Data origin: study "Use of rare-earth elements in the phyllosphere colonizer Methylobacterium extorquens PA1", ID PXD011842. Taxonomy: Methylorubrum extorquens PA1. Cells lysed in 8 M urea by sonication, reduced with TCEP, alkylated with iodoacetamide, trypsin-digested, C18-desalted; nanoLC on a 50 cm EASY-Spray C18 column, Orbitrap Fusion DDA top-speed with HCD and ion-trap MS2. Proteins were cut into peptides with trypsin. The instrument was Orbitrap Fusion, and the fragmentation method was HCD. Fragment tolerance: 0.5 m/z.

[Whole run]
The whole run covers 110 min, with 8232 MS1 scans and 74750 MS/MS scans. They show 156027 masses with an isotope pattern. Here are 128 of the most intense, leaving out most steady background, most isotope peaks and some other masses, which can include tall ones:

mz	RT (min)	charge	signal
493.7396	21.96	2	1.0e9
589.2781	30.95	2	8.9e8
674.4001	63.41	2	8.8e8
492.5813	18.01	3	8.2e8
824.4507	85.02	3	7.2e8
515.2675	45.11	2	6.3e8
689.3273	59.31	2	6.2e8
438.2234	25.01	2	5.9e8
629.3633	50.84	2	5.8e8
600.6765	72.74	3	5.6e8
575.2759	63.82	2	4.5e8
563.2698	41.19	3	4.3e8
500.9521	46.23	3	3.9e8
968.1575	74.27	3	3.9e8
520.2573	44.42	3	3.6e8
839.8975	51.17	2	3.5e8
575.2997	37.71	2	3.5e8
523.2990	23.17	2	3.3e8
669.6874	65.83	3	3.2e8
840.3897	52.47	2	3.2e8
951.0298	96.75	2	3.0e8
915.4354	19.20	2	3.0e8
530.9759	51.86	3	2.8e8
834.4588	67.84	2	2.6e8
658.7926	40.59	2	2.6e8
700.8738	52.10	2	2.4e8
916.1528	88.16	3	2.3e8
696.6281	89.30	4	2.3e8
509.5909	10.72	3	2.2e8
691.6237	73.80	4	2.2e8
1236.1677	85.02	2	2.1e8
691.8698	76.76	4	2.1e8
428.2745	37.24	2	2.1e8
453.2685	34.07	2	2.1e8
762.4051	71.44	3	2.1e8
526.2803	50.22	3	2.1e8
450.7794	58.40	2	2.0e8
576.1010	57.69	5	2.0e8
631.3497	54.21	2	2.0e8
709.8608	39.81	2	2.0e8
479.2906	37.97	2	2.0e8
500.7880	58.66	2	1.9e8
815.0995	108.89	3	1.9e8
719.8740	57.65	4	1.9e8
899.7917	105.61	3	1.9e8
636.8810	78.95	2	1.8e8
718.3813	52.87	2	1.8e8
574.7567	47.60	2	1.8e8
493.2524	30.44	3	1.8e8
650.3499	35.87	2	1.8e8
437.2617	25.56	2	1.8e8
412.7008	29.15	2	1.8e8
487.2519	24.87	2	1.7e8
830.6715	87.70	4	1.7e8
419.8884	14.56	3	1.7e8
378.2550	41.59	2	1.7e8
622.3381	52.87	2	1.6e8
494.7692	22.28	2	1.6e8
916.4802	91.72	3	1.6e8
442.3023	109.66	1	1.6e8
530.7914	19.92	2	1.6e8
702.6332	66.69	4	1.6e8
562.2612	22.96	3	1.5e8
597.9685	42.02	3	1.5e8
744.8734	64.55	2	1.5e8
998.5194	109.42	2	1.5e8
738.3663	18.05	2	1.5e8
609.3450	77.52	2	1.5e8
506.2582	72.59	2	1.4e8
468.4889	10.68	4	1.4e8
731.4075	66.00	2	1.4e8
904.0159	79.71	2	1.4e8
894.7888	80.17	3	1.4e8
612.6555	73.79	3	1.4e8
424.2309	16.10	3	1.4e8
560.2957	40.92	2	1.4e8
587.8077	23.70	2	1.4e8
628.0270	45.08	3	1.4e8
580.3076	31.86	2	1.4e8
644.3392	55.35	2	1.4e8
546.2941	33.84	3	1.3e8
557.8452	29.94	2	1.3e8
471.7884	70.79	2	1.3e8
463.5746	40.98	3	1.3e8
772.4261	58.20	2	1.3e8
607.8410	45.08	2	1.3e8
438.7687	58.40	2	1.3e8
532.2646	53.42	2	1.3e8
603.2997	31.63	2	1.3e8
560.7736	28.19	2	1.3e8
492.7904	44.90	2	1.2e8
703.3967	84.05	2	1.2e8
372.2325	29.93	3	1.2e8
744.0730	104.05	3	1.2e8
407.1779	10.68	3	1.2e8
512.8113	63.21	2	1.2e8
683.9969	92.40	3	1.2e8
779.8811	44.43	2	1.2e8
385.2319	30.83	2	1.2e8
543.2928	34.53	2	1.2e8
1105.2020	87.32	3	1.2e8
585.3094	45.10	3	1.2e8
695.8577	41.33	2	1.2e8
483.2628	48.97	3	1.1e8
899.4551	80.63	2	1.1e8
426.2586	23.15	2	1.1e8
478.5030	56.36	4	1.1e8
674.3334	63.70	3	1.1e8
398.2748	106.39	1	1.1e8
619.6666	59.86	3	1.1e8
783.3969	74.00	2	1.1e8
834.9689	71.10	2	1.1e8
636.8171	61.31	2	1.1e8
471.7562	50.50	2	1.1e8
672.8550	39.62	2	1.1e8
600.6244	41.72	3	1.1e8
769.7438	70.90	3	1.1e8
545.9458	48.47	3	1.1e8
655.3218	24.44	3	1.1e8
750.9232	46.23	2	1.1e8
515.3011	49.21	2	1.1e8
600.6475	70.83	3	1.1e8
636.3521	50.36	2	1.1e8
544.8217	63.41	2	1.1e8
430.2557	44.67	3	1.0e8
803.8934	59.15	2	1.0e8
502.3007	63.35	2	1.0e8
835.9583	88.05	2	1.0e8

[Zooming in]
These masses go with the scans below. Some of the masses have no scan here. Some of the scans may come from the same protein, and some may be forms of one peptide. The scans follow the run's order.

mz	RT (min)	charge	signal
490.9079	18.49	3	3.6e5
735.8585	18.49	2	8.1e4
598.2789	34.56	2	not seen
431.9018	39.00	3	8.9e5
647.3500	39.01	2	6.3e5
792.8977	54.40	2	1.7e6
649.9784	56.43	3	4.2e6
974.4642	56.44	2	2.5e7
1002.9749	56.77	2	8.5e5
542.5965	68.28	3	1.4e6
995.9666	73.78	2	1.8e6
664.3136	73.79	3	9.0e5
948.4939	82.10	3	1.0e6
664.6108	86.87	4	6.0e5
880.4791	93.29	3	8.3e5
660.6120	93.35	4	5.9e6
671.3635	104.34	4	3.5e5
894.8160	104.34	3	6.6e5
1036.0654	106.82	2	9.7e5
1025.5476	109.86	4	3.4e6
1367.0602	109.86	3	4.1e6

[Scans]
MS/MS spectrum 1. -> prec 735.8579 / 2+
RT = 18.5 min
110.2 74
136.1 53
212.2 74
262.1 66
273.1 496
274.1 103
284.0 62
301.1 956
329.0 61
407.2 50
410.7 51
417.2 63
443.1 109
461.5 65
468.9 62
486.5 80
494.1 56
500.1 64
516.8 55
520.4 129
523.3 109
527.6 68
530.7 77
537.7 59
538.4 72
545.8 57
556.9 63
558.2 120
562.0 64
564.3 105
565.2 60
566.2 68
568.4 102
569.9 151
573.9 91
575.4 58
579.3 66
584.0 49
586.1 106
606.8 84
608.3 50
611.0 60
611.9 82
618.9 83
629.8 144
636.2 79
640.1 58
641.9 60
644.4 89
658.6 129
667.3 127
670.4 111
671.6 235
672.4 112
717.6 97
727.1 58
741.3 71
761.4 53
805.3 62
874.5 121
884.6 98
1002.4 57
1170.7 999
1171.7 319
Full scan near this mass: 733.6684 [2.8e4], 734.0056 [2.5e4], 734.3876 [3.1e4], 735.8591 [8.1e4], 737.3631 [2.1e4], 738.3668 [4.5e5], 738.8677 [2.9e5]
Fragment annotation:
761.4 → y_7
874.5 → y_8 +L
1002.4 → y_9 +Q
1170.7 → y_11 +PA
586.1 → y_11²⁺
667.3 → y_12²⁺ +Y
301.1 → b_2 +HY
658.6 → y_12-H2O²⁺
579.3 → b_5-H2O
273.1 → a_2
727.1 → parent-H2O²⁺
136.1 → imm(Y)
1171.7 → y_11 M+1
Suggested sequence: HYPAQLSGGEQQR - 0.90
Source protein: Putative ABC transporter, ATPase (TK0001_1484, A0A1P8QPS1, Methylorubrum extorquens)

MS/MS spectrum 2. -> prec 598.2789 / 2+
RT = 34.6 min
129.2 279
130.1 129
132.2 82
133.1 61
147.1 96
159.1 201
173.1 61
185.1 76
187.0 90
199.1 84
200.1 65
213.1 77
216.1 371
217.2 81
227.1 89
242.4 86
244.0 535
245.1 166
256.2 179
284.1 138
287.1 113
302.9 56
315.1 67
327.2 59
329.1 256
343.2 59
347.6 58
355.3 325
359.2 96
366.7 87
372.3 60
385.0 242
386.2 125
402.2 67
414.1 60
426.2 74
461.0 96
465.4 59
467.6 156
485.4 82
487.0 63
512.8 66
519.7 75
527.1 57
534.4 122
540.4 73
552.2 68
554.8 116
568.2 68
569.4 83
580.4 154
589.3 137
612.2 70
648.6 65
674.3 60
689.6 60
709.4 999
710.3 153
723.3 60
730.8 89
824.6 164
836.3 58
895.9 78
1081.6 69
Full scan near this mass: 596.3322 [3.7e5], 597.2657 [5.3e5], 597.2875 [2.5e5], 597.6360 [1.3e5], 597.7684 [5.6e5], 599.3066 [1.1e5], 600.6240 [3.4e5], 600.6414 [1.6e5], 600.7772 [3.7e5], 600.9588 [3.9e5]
Fragment annotation:
329.1 → y_3 +GPR
612.2 → y_6 +PAD
709.4 → y_7 +P
824.6 → y_8 +D
244.0 → b_2 +GW
372.3 → b_3 +Q
426.2 → y_4-H2O
216.1 → a_2
355.3 → y_7²⁺ or b_3-NH3
589.3 → parent-H2O²⁺
159.1 → imm(W)
710.3 → y_7 M+1
Suggested sequence: GWQDPPADGPR - 0.90
Source protein: PepSY domain-containing protein (Mchl_3589, B7KVK1, Methylorubrum extorquens)

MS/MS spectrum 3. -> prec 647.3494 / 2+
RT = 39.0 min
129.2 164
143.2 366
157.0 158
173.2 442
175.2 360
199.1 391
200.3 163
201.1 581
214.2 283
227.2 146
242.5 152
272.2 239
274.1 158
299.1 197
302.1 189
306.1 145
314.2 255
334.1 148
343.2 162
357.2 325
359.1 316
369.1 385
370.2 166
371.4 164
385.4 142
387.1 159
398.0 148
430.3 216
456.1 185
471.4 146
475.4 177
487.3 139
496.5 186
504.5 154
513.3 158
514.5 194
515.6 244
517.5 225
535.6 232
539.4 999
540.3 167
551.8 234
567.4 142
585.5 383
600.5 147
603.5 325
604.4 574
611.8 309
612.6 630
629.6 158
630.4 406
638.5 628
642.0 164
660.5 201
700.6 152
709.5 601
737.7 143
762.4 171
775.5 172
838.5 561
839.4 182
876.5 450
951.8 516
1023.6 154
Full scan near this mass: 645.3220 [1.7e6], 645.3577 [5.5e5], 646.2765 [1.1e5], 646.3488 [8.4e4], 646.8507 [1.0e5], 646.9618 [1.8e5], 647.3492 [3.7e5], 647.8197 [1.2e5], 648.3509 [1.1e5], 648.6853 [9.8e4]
Fragment annotation:
175.2 → y_1 +R
369.1 → y_3 +GH
539.4 → y_5 +GL
709.5 → y_7 +AV
838.5 → y_8 +E
951.8 → y_9 +L
611.8 → y_12²⁺ +AAE
143.2 → b_2 +AA
214.2 → b_3 +A
343.2 → b_4 +E
456.1 → b_5 +L
585.5 → b_6 +E
540.3 → y_5 M+1
839.4 → y_8 M+1
Suggested sequence: AAAELEAVGLGHR - 0.99
Source protein: Putative ABC transporter, ATPase (TK0001_1484, A0A1P8QPS1, Methylorubrum extorquens)

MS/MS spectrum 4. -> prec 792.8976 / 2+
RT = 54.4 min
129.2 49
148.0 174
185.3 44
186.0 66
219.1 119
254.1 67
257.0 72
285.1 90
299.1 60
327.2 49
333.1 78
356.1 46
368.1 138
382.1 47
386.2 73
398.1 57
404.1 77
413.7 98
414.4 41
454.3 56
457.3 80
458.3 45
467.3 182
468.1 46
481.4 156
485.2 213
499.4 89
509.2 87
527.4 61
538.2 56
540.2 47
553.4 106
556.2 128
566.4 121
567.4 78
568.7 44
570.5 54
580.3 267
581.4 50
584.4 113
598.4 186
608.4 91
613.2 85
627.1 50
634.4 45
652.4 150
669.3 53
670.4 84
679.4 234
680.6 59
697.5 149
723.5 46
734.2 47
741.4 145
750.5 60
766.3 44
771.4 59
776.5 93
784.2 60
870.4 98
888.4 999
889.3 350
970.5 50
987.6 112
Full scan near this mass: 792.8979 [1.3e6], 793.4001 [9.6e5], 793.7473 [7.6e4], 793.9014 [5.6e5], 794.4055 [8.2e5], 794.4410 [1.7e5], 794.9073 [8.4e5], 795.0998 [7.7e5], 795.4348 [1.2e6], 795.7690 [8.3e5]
Fragment annotation:
148.0 → y_1 +E
219.1 → y_2 +A
333.1 → y_4 +GG
404.1 → y_5 +A
734.2 → y_9
888.4 → y_11 +PG
987.6 → y_12 +V
327.2 → b_4
499.4 → b_6 +AT
598.4 → b_7 +V
697.5 → b_8 +V
386.2 → y_5-H2O
870.4 → y_11-H2O
481.4 → b_6-H2O
580.3 → b_7-H2O
679.4 → b_8-H2O
776.5 → b_9-H2O
185.3 → a_2
299.1 → a_4
570.5 → a_7
581.4 → b_7-H2O M+1
889.3 → y_11 M+1
Suggested sequence: VIGGATVVPGGSGEAGGAE - 0.99
Source protein: PepSY domain-containing protein (Mchl_3589, B7KVK1, Methylorubrum extorquens)

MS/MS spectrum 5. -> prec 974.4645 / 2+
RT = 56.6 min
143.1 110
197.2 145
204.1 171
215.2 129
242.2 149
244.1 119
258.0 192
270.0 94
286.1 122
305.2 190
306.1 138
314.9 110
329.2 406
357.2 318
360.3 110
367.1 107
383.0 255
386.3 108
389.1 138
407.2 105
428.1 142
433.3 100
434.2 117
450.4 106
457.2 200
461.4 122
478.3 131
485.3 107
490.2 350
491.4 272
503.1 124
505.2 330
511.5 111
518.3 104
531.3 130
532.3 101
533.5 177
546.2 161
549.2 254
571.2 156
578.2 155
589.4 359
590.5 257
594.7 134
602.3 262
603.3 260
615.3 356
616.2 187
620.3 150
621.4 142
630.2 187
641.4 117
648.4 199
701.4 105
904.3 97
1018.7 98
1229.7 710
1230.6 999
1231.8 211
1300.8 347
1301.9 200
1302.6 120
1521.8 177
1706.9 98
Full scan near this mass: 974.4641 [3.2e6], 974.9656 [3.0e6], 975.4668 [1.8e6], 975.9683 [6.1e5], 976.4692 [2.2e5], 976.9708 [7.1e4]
Fragment annotation:
204.1 → y_2 +GK
305.2 → y_3 +T
433.3 → y_4 +Q
490.2 → y_5 +G
589.4 → y_6 +V
1018.7 → y_9 +DWQ
1229.7 → y_11 +PN
615.3 → y_11²⁺
1300.8 → y_12 +A
1706.9 → y_16
143.1 → b_2 +AA
242.2 → b_3 +V
357.2 → b_4 +D
428.1 → b_5 +A
485.3 → b_6 +G
648.4 → b_7 +Y
630.2 → b_7-H2O
701.4 → b_8-H2O
329.2 → a_4
457.2 → a_6
620.3 → a_7
1301.9 → y_12 M+1
Suggested sequence: AAVDAGYAPNDWQVGQTGK - 0.99
Source protein: Electron transfer flavoprotein subunit alpha (Mchl_1823, B7KV15, Methylorubrum extorquens)

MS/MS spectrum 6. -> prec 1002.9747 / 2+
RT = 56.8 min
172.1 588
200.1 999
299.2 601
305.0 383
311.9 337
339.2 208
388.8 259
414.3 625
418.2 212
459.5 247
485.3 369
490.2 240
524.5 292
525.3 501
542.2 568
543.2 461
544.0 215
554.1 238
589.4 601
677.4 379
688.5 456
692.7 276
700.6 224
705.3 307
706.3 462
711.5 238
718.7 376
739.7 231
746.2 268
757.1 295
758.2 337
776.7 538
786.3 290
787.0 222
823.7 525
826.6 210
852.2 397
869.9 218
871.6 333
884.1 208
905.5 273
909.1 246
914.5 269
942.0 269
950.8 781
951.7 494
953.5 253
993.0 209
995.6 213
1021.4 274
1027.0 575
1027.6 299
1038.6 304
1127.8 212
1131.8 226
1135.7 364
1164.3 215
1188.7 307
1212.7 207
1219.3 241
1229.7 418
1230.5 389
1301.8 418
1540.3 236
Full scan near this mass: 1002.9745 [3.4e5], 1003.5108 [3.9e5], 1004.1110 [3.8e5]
Compared with scan 5, this peptide measures about 57.02 Da heavier. The peaks in common include that scan's y_3, y_5, y_6 and y_11. Shifted by that mass: scan 5's b_2 to 200.1, b_3 to 299.2, b_4 to 414.3, b_5 to 485.3, b_6 to 542.2.
Fragment annotation:
305.0 → y_3 +TGK
490.2 → y_5 +GQ
589.4 → y_6 +V
1229.7 → y_11
200.1 → b_2 +(cam)-AA
299.2 → b_3 +V
414.3 → b_4 +D
485.3 → b_5 +A
542.2 → b_6 +G
705.3 → b_7 +Y
1212.7 → y_11-NH3
172.1 → a_2
677.4 → a_7
1230.5 → y_11 M+1
Suggested sequence: (cam)-AAVDAGYAPNDWQVGQTGK - 0.70; alternatively none of these - 0.30
Source protein: Electron transfer flavoprotein subunit alpha (Mchl_1823, B7KV15, Methylorubrum extorquens), if the peptide is right

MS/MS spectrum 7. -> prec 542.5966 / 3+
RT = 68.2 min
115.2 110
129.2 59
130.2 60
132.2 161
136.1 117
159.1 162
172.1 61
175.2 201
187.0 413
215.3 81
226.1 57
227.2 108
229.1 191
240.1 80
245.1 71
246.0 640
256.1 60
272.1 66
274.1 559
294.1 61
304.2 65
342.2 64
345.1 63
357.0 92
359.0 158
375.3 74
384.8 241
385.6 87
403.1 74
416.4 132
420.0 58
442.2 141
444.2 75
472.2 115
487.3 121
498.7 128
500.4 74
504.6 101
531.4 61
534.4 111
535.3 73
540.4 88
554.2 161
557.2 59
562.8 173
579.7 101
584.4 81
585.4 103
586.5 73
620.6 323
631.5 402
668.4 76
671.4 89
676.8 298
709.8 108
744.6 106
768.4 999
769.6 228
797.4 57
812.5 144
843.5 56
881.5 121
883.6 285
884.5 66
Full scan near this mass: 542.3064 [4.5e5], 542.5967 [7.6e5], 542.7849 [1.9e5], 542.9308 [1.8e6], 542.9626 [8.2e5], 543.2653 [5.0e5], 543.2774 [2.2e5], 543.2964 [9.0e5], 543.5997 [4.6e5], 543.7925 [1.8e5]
Fragment annotation:
175.2 → y_1 +R
304.2 → y_2 +E
403.1 → y_3 +V
534.4 → y_4 +M
671.4 → y_5 +H
768.4 → y_6 +P
384.8 → y_6²⁺
881.5 → y_7 +L
498.7 → y_8²⁺ +N
562.8 → y_9²⁺ +E
620.6 → y_10²⁺ +D
676.8 → y_11²⁺ +L
274.1 → b_2 +SW
631.5 → b_5 +LDE
256.1 → b_2-H2O
246.0 → a_2
159.1 → imm(W)
769.6 → y_6 M+1
Suggested sequence: SWLDENLPHMVER - 0.99
Source protein: DUF2497 domain-containing protein (KEC54_26845, A0AAX3WGY9, Methylorubrum extorquens)

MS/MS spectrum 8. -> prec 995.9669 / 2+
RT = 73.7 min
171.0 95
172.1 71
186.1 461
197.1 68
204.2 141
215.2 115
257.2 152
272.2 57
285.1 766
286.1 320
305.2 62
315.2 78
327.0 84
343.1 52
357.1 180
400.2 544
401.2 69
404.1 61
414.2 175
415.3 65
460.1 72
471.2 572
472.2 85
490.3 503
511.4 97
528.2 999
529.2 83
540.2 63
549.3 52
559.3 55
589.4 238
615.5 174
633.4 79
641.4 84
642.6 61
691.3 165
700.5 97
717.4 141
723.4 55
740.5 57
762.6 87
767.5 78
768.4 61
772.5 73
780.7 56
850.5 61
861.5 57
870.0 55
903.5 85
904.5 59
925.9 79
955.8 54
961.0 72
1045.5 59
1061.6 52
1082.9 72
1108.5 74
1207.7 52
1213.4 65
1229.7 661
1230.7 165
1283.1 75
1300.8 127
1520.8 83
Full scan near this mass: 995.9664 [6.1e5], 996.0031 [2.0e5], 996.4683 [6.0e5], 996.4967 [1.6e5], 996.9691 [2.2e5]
Against scan 5, the neutral mass is about 43.00 Da heavier. Recurring here: that scan's y_2, y_3, y_5, y_6, y_11, y_11²⁺ and y_12. Moved by the same mass: that scan's b_2 to 186.1, b_3 to 285.1, b_4 to 400.2, b_5 to 471.2, b_6 to 528.2.
Fragment annotation:
204.2 → y_2 +GK
305.2 → y_3 +T
490.3 → y_5 +GQ
589.4 → y_6 +V
717.4 → y_7 +Q
903.5 → y_8 +W
1229.7 → y_11 +PND
615.5 → y_11²⁺
1300.8 → y_12 +A
1520.8 → y_14 +GY
186.1 → b_2 +(carb)-AA
285.1 → b_3 +V
400.2 → b_4 +D
471.2 → b_5 +A
528.2 → b_6 +G
691.3 → b_7 +Y
700.5 → y_7-NH3
723.4 → y_13-H2O²⁺
257.2 → a_3
401.2 → b_4 M+1
529.2 → b_6 M+1
904.5 → y_8 M+1
1230.7 → y_11 M+1
Suggested sequence: (carb)-AAVDAGYAPNDWQVGQTGK - 0.90
Source protein: Electron transfer flavoprotein subunit alpha (Mchl_1823, B7KV15, Methylorubrum extorquens)

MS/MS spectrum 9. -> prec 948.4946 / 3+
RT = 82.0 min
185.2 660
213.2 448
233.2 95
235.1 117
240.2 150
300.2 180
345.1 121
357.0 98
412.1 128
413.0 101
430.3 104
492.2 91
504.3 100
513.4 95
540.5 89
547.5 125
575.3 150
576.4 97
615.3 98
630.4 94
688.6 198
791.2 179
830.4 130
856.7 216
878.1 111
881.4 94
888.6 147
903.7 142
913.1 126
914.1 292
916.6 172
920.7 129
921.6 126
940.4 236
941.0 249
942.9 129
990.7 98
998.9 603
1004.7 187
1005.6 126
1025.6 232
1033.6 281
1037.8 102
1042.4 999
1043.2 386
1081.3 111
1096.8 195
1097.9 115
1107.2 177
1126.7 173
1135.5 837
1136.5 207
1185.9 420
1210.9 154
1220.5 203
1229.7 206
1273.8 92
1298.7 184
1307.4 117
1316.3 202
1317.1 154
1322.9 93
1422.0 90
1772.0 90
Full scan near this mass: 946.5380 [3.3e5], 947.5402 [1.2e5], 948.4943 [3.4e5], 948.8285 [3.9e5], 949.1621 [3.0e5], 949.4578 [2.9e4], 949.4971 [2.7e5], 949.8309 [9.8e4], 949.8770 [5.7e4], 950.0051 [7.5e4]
Fragment annotation:
345.1 → y_6²⁺
888.6 → y_8 +TV
1025.6 → y_9 +H
513.4 → y_9²⁺
1096.8 → y_10 +A
1322.9 → y_12 +LL
856.7 → y_15²⁺ +NFQ
920.7 → y_16²⁺ +Q
998.9 → y_18²⁺ +VG
1042.4 → y_19²⁺ +S
1185.9 → y_22²⁺ +TGE
1316.3 → y_25²⁺ +SSS
878.1 → y_25³⁺
213.2 → b_2 +LV
300.2 → b_3 +S
1004.7 → b_11
1307.4 → y_25-H2O²⁺
830.4 → b_9-H2O
185.2 → a_2
575.3 → y_5 or b_6
688.6 → y_6 or b_14-H2O²⁺
1135.5 → y_21²⁺ or b_22²⁺
942.9 → parent-H2O³⁺
1005.6 → b_11 M+1
1097.9 → y_10 M+1
Suggested sequence: LVSSSTGESVGQNFQLLAHTVLSQNAR - 0.99
Source protein: DUF2497 domain-containing protein (KEC54_26845, A0AAX3WGY9, Methylorubrum extorquens)

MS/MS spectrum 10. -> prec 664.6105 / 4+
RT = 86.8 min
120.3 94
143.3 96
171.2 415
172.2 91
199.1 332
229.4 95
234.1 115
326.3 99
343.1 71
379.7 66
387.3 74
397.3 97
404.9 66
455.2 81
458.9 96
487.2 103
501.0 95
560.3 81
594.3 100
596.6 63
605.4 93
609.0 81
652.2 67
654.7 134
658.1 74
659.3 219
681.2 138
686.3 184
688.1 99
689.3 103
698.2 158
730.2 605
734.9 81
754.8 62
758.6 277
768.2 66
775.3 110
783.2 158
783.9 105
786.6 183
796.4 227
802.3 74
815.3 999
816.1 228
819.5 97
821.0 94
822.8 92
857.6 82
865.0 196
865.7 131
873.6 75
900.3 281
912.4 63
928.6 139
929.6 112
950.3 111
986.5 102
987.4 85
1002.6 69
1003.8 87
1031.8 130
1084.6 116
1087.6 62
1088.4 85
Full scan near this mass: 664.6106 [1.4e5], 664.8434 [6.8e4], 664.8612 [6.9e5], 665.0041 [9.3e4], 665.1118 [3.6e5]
Fragment annotation:
234.1 → y_2 +SK
681.2 → y_6
1002.6 → y_9 +HLA
658.1 → y_12²⁺ +AIQ
686.3 → y_13²⁺ +G
730.2 → y_14²⁺ +S
487.2 → y_14³⁺
786.6 → y_15²⁺ +I
815.3 → y_16²⁺ +G
865.0 → y_17²⁺ +V
900.3 → y_18²⁺ +A
1087.6 → y_21²⁺ +LYV
199.1 → b_2 +VV
379.7 → b_7²⁺
857.6 → b_8 +V
928.6 → b_9 +A
1084.6 → b_11 +VG
171.2 → a_2
Suggested sequence: VVAPDLYVAVGISGAIQHLAGM(ox)KDSK - 0.99
Source protein: Electron transfer flavoprotein subunit alpha (Mchl_1823, B7KV15, Methylorubrum extorquens)

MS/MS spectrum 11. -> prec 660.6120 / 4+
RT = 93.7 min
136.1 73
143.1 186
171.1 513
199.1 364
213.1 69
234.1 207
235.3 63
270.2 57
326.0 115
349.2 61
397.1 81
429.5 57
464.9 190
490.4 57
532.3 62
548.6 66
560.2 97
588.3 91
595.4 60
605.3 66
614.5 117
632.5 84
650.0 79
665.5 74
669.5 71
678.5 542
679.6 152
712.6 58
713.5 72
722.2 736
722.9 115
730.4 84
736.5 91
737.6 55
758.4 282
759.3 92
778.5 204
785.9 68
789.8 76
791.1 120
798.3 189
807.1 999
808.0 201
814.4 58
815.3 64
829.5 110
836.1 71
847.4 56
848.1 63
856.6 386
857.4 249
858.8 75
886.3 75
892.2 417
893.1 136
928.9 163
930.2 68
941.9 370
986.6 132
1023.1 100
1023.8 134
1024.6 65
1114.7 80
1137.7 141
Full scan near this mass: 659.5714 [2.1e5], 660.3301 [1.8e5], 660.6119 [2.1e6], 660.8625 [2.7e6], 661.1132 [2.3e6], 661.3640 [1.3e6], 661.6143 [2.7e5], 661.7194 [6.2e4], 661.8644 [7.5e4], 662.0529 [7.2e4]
Relative to scan 10, this peptide measures about 15.99 Da lighter. The peaks in common include that scan's b_2 and y_2. Shifted by that mass, divided by the ion's charge: scan 10's y_9 to 986.6, y_12²⁺ to 650.0, y_13²⁺ to 678.5, y_14²⁺ to 722.2, y_15²⁺ to 778.5.
Fragment annotation:
234.1 → y_2 +SK
736.5 → y_7
986.6 → y_9 +HL
614.5 → y_11²⁺ +IQ
650.0 → y_12²⁺ +A
678.5 → y_13²⁺ +G
722.2 → y_14²⁺ +S
778.5 → y_15²⁺ +I
807.1 → y_16²⁺ +G
856.6 → y_17²⁺ +V
892.2 → y_18²⁺ +A
941.9 → y_19²⁺ +V
1023.1 → y_20²⁺ +Y
791.1 → y_23³⁺ +PDL
199.1 → b_2 +VV
270.2 → b_3 +A
595.4 → b_6 +PDL
758.4 → b_7 +Y
464.9 → b_9²⁺ +VA
669.5 → y_13-H2O²⁺
171.1 → a_2
730.4 → a_7
798.3 → y_16-NH3²⁺ or y_16-H2O²⁺
136.1 → imm(Y)
737.6 → y_7 M+1
759.3 → b_7 M+1
Suggested sequence: VVAPDLYVAVGISGAIQHLAGMKDSK - 0.99
Source protein: Electron transfer flavoprotein subunit alpha (Mchl_1823, B7KV15, Methylorubrum extorquens)

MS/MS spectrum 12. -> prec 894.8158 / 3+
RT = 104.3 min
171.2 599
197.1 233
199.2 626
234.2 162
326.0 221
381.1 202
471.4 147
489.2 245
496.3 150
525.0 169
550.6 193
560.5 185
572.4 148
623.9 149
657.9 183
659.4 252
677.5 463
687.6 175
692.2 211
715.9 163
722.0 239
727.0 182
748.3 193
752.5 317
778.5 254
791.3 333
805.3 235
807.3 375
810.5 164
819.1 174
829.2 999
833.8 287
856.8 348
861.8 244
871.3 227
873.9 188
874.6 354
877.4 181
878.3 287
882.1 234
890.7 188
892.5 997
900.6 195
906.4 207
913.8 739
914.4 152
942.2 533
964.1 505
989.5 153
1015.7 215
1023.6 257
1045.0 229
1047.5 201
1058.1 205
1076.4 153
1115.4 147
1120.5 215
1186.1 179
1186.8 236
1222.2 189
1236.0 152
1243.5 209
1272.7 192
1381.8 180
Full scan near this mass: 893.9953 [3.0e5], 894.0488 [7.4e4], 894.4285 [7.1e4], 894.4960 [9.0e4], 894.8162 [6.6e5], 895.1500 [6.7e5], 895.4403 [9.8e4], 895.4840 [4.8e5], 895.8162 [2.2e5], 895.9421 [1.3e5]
Fragment annotation: nothing assigned
Suggested sequence: none found

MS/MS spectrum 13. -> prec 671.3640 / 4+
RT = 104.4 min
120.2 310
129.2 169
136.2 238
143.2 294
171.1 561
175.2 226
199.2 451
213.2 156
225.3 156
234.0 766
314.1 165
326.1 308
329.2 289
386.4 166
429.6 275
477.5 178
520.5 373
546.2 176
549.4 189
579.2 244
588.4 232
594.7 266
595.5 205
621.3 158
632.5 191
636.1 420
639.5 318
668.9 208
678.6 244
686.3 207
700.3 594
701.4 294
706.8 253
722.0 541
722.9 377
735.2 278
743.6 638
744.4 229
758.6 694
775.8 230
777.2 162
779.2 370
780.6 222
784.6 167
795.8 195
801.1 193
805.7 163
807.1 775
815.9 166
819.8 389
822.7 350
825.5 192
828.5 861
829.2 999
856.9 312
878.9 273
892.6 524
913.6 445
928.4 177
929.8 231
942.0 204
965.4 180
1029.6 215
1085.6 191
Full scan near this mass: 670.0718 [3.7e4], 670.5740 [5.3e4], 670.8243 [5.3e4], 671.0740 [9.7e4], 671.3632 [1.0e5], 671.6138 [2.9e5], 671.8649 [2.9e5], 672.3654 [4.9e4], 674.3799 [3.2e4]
Against scan 11, this peptide measures about 43.01 Da heavier. Shared peaks include that scan's b_2, b_7 and y_2. Moved by the same mass, divided by the ion's charge: scan 11's y_9 to 1029.6, y_11²⁺ to 636.1, y_13²⁺ to 700.3, y_14²⁺ to 743.6, y_16²⁺ to 828.5.
Fragment annotation:
234.0 → y_2 +SK
520.5 → y_4 +K(carb)D
892.6 → y_8
1029.6 → y_9 +H
636.1 → y_11²⁺ +IQ
700.3 → y_13²⁺ +GA
743.6 → y_14²⁺ +S
828.5 → y_16²⁺ +GI
913.6 → y_18²⁺ +AV
199.2 → b_2 +VV
758.6 → b_7
129.2 → y_1-H2O
171.1 → a_2
779.2 → y_7 or b_23³⁺
136.2 → imm(Y)
Suggested sequence: VVAPDLYVAVGISGAIQHLAGMK(carb)DSK - 0.85; alternatively none of these - 0.15
Source protein: Electron transfer flavoprotein subunit alpha (Mchl_1823, B7KV15, Methylorubrum extorquens)

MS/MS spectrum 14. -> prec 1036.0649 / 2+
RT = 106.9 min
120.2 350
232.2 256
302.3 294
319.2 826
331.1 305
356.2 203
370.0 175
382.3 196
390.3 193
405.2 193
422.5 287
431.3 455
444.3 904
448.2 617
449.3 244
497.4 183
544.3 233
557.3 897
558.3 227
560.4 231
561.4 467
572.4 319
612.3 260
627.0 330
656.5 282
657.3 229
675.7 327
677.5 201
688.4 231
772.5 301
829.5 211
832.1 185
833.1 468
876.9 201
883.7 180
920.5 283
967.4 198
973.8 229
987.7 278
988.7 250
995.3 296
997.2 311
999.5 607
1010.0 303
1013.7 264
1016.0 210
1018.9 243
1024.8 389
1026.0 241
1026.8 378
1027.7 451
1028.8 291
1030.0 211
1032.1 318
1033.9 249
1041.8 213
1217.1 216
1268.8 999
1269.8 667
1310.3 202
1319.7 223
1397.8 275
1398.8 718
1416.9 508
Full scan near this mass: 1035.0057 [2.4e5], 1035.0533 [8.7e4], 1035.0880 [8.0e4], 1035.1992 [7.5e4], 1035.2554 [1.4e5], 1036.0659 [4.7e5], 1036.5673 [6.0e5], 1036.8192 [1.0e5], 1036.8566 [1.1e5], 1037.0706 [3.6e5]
Fragment annotation:
390.3 → y_4
560.4 → y_6 +AV
688.4 → y_8 +GA
987.7 → y_11 +DAL
1268.8 → y_14 +PLA
1397.8 → y_15 +E
876.9 → y_18²⁺ +ELI
319.2 → b_2 +FK(carb)
448.2 → b_3 +E
561.4 → b_4 +L
1013.7 → b_8
302.3 → b_2-NH3
431.3 → b_3-NH3
544.3 → b_4-NH3
656.5 → b_5-H2O
1026.8 → parent-H2O²⁺
449.3 → b_3 M+1
1269.8 → y_14 M+1
Suggested sequence: FK(carb)ELIEPLADALGAAVGASR - 0.45; alternatively (carb)-FKELIEPLADALGAAVGASR - 0.45; alternatively none of these - 0.10
The fragments leave the site open.
Source protein: Electron transfer flavoprotein subunit alpha (Mchl_1823, B7KV15, Methylorubrum extorquens)

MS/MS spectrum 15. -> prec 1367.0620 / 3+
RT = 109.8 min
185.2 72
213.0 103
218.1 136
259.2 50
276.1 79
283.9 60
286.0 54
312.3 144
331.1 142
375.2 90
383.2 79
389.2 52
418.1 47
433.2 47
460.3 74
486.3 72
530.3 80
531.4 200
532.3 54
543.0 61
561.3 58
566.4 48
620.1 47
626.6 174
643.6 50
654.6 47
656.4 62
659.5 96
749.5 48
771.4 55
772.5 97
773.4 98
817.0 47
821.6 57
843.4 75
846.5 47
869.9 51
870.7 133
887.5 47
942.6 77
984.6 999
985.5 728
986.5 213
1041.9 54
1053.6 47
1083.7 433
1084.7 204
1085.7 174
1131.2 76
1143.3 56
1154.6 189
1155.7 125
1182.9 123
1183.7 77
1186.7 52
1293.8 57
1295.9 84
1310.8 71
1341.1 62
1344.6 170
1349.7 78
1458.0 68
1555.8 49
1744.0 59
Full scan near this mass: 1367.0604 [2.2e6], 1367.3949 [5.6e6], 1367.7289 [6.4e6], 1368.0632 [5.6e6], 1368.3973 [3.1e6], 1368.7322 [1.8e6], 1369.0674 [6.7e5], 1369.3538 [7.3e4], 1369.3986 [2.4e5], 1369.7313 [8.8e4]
Fragment annotation:
218.1 → y_2 +AK
331.1 → y_3 +I
460.3 → y_4 +E
531.4 → y_5 +A
659.5 → y_6 +Q
772.5 → y_7 +L
887.5 → y_8 +D
984.6 → y_9 +P
1083.7 → y_10 +V
1182.9 → y_11 +V
1310.8 → y_12 +Q
1458.0 → y_13 +F
843.4 → y_15²⁺ +DL
213.0 → b_2 +VI
312.3 → b_3 +V
383.2 → b_4 +A
1154.6 → b_11
626.6 → b_12²⁺ +P
869.9 → b_16²⁺
1293.8 → y_12-NH3
821.6 → b_8-H2O
185.2 → a_2
532.3 → y_5 M+1
985.5 → y_9 M+1
1084.7 → y_10 M+1
1155.7 → b_11 M+1
1183.7 → y_11 M+1
Suggested sequence: VIVAVNKDEDAPIFQVADYGLVGDLFQVVPDLQAEIAK - 0.99
Source protein: Electron transfer flavoprotein subunit alpha (Mchl_1823, B7KV15, Methylorubrum extorquens)

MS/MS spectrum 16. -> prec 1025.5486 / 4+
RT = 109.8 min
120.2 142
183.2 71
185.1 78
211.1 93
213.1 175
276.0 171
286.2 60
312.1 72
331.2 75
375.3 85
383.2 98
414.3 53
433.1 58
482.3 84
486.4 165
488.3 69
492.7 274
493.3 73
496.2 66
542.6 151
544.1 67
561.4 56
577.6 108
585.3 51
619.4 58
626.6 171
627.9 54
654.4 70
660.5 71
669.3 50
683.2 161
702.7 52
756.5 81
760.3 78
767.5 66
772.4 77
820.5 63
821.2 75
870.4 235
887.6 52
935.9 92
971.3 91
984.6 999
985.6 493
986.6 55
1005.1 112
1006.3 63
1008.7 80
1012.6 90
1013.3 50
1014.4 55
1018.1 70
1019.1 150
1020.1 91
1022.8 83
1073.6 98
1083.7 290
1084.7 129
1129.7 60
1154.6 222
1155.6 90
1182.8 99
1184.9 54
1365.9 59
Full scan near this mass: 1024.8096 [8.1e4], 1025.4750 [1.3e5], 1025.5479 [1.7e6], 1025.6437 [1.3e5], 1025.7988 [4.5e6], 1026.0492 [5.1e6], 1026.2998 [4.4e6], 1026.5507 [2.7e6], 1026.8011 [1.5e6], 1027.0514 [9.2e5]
The same neutral mass as scan 15, at another charge and at about the same time. Recurring here: scan 15's b_4, b_11, b_12²⁺, y_3, y_7, y_8, y_9 and y_11.
Fragment annotation:
331.2 → y_3 +IAK
772.4 → y_7
887.6 → y_8 +D
984.6 → y_9 +P
1182.8 → y_11 +VV
213.1 → b_2 +VI
383.2 → b_4 +VA
482.3 → b_5 +V
1154.6 → b_11
626.6 → b_12²⁺ +P
683.2 → b_13²⁺ +I
756.5 → b_14²⁺ +F
820.5 → b_15²⁺ +Q
1129.7 → b_21²⁺
185.1 → a_2
542.6 → b_10²⁺ or y_10²⁺
870.4 → b_16²⁺ or y_8-NH3
1083.7 → y_10 or b_10
120.2 → imm(F)
985.6 → y_9 M+1
1155.6 → b_11 M+1
Suggested sequence: VIVAVNKDEDAPIFQVADYGLVGDLFQVVPDLQAEIAK - 0.90
Source protein: Electron transfer flavoprotein subunit alpha (Mchl_1823, B7KV15, Methylorubrum extorquens)

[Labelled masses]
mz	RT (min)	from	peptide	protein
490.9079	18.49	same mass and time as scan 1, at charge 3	HYPAQLSGGEQQR	Putative ABC transporter, ATPase (A0A1P8QPS1)
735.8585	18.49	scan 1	HYPAQLSGGEQQR	Putative ABC transporter, ATPase (A0A1P8QPS1)
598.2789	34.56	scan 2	GWQDPPADGPR	PepSY domain-containing protein (B7KVK1)
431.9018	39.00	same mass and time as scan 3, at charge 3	AAAELEAVGLGHR	Putative ABC transporter, ATPase (A0A1P8QPS1)
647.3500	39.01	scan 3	AAAELEAVGLGHR	Putative ABC transporter, ATPase (A0A1P8QPS1)
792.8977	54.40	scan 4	VIGGATVVPGGSGEAGGAE	PepSY domain-containing protein (B7KVK1)
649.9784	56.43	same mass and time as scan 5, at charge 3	AAVDAGYAPNDWQVGQTGK	Electron transfer flavoprotein subunit alpha (B7KV15)
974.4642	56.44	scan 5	AAVDAGYAPNDWQVGQTGK	Electron transfer flavoprotein subunit alpha (B7KV15)
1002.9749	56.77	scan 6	(cam)-AAVDAGYAPNDWQVGQTGK (uncertain)	Electron transfer flavoprotein subunit alpha (B7KV15), if the peptide is right
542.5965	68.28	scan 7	SWLDENLPHMVER	DUF2497 domain-containing protein (A0AAX3WGY9)
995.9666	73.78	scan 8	(carb)-AAVDAGYAPNDWQVGQTGK	Electron transfer flavoprotein subunit alpha (B7KV15)
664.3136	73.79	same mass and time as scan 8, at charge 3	(carb)-AAVDAGYAPNDWQVGQTGK	Electron transfer flavoprotein subunit alpha (B7KV15)
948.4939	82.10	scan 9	LVSSSTGESVGQNFQLLAHTVLSQNAR	DUF2497 domain-containing protein (A0AAX3WGY9)
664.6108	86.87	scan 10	VVAPDLYVAVGISGAIQHLAGM(ox)KDSK	Electron transfer flavoprotein subunit alpha (B7KV15)
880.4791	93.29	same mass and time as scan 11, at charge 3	VVAPDLYVAVGISGAIQHLAGMKDSK	Electron transfer flavoprotein subunit alpha (B7KV15)
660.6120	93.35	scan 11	VVAPDLYVAVGISGAIQHLAGMKDSK	Electron transfer flavoprotein subunit alpha (B7KV15)
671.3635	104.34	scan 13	VVAPDLYVAVGISGAIQHLAGMK(carb)DSK	Electron transfer flavoprotein subunit alpha (B7KV15)
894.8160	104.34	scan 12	no label	-
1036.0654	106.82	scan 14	FK(carb)ELIEPLADALGAAVGASR (site uncertain)	Electron transfer flavoprotein subunit alpha (B7KV15)
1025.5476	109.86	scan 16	VIVAVNKDEDAPIFQVADYGLVGDLFQVVPDLQAEIAK	Electron transfer flavoprotein subunit alpha (B7KV15)
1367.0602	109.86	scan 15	VIVAVNKDEDAPIFQVADYGLVGDLFQVVPDLQAEIAK	Electron transfer flavoprotein subunit alpha (B7KV15)

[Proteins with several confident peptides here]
- Scans 1 and 3: 2 peptides of Putative ABC transporter, ATPase (TK0001_1484, A0A1P8QPS1, Methylorubrum extorquens). These scans cover residues 124-136 and 139-151 of its 230 residues.
- Scans 2 and 4: 2 peptides of PepSY domain-containing protein (Mchl_3589, B7KVK1, Methylorubrum extorquens). These scans cover residues 317-327 and 332-350 of its 350 residues.
- Scans 5, 8, 10, 11, 13, 14, 15 and 16: 4 peptides of Electron transfer flavoprotein subunit alpha (Mchl_1823, B7KV15, Methylorubrum extorquens). These scans cover residues 211-313 of its 317 residues. Scan 6 may belong here too.
- Scans 7 and 9: 2 peptides of DUF2497 domain-containing protein (KEC54_26845, A0AAX3WGY9, Methylorubrum extorquens). These scans cover residues 131-157 and 173-185 of its 198 residues.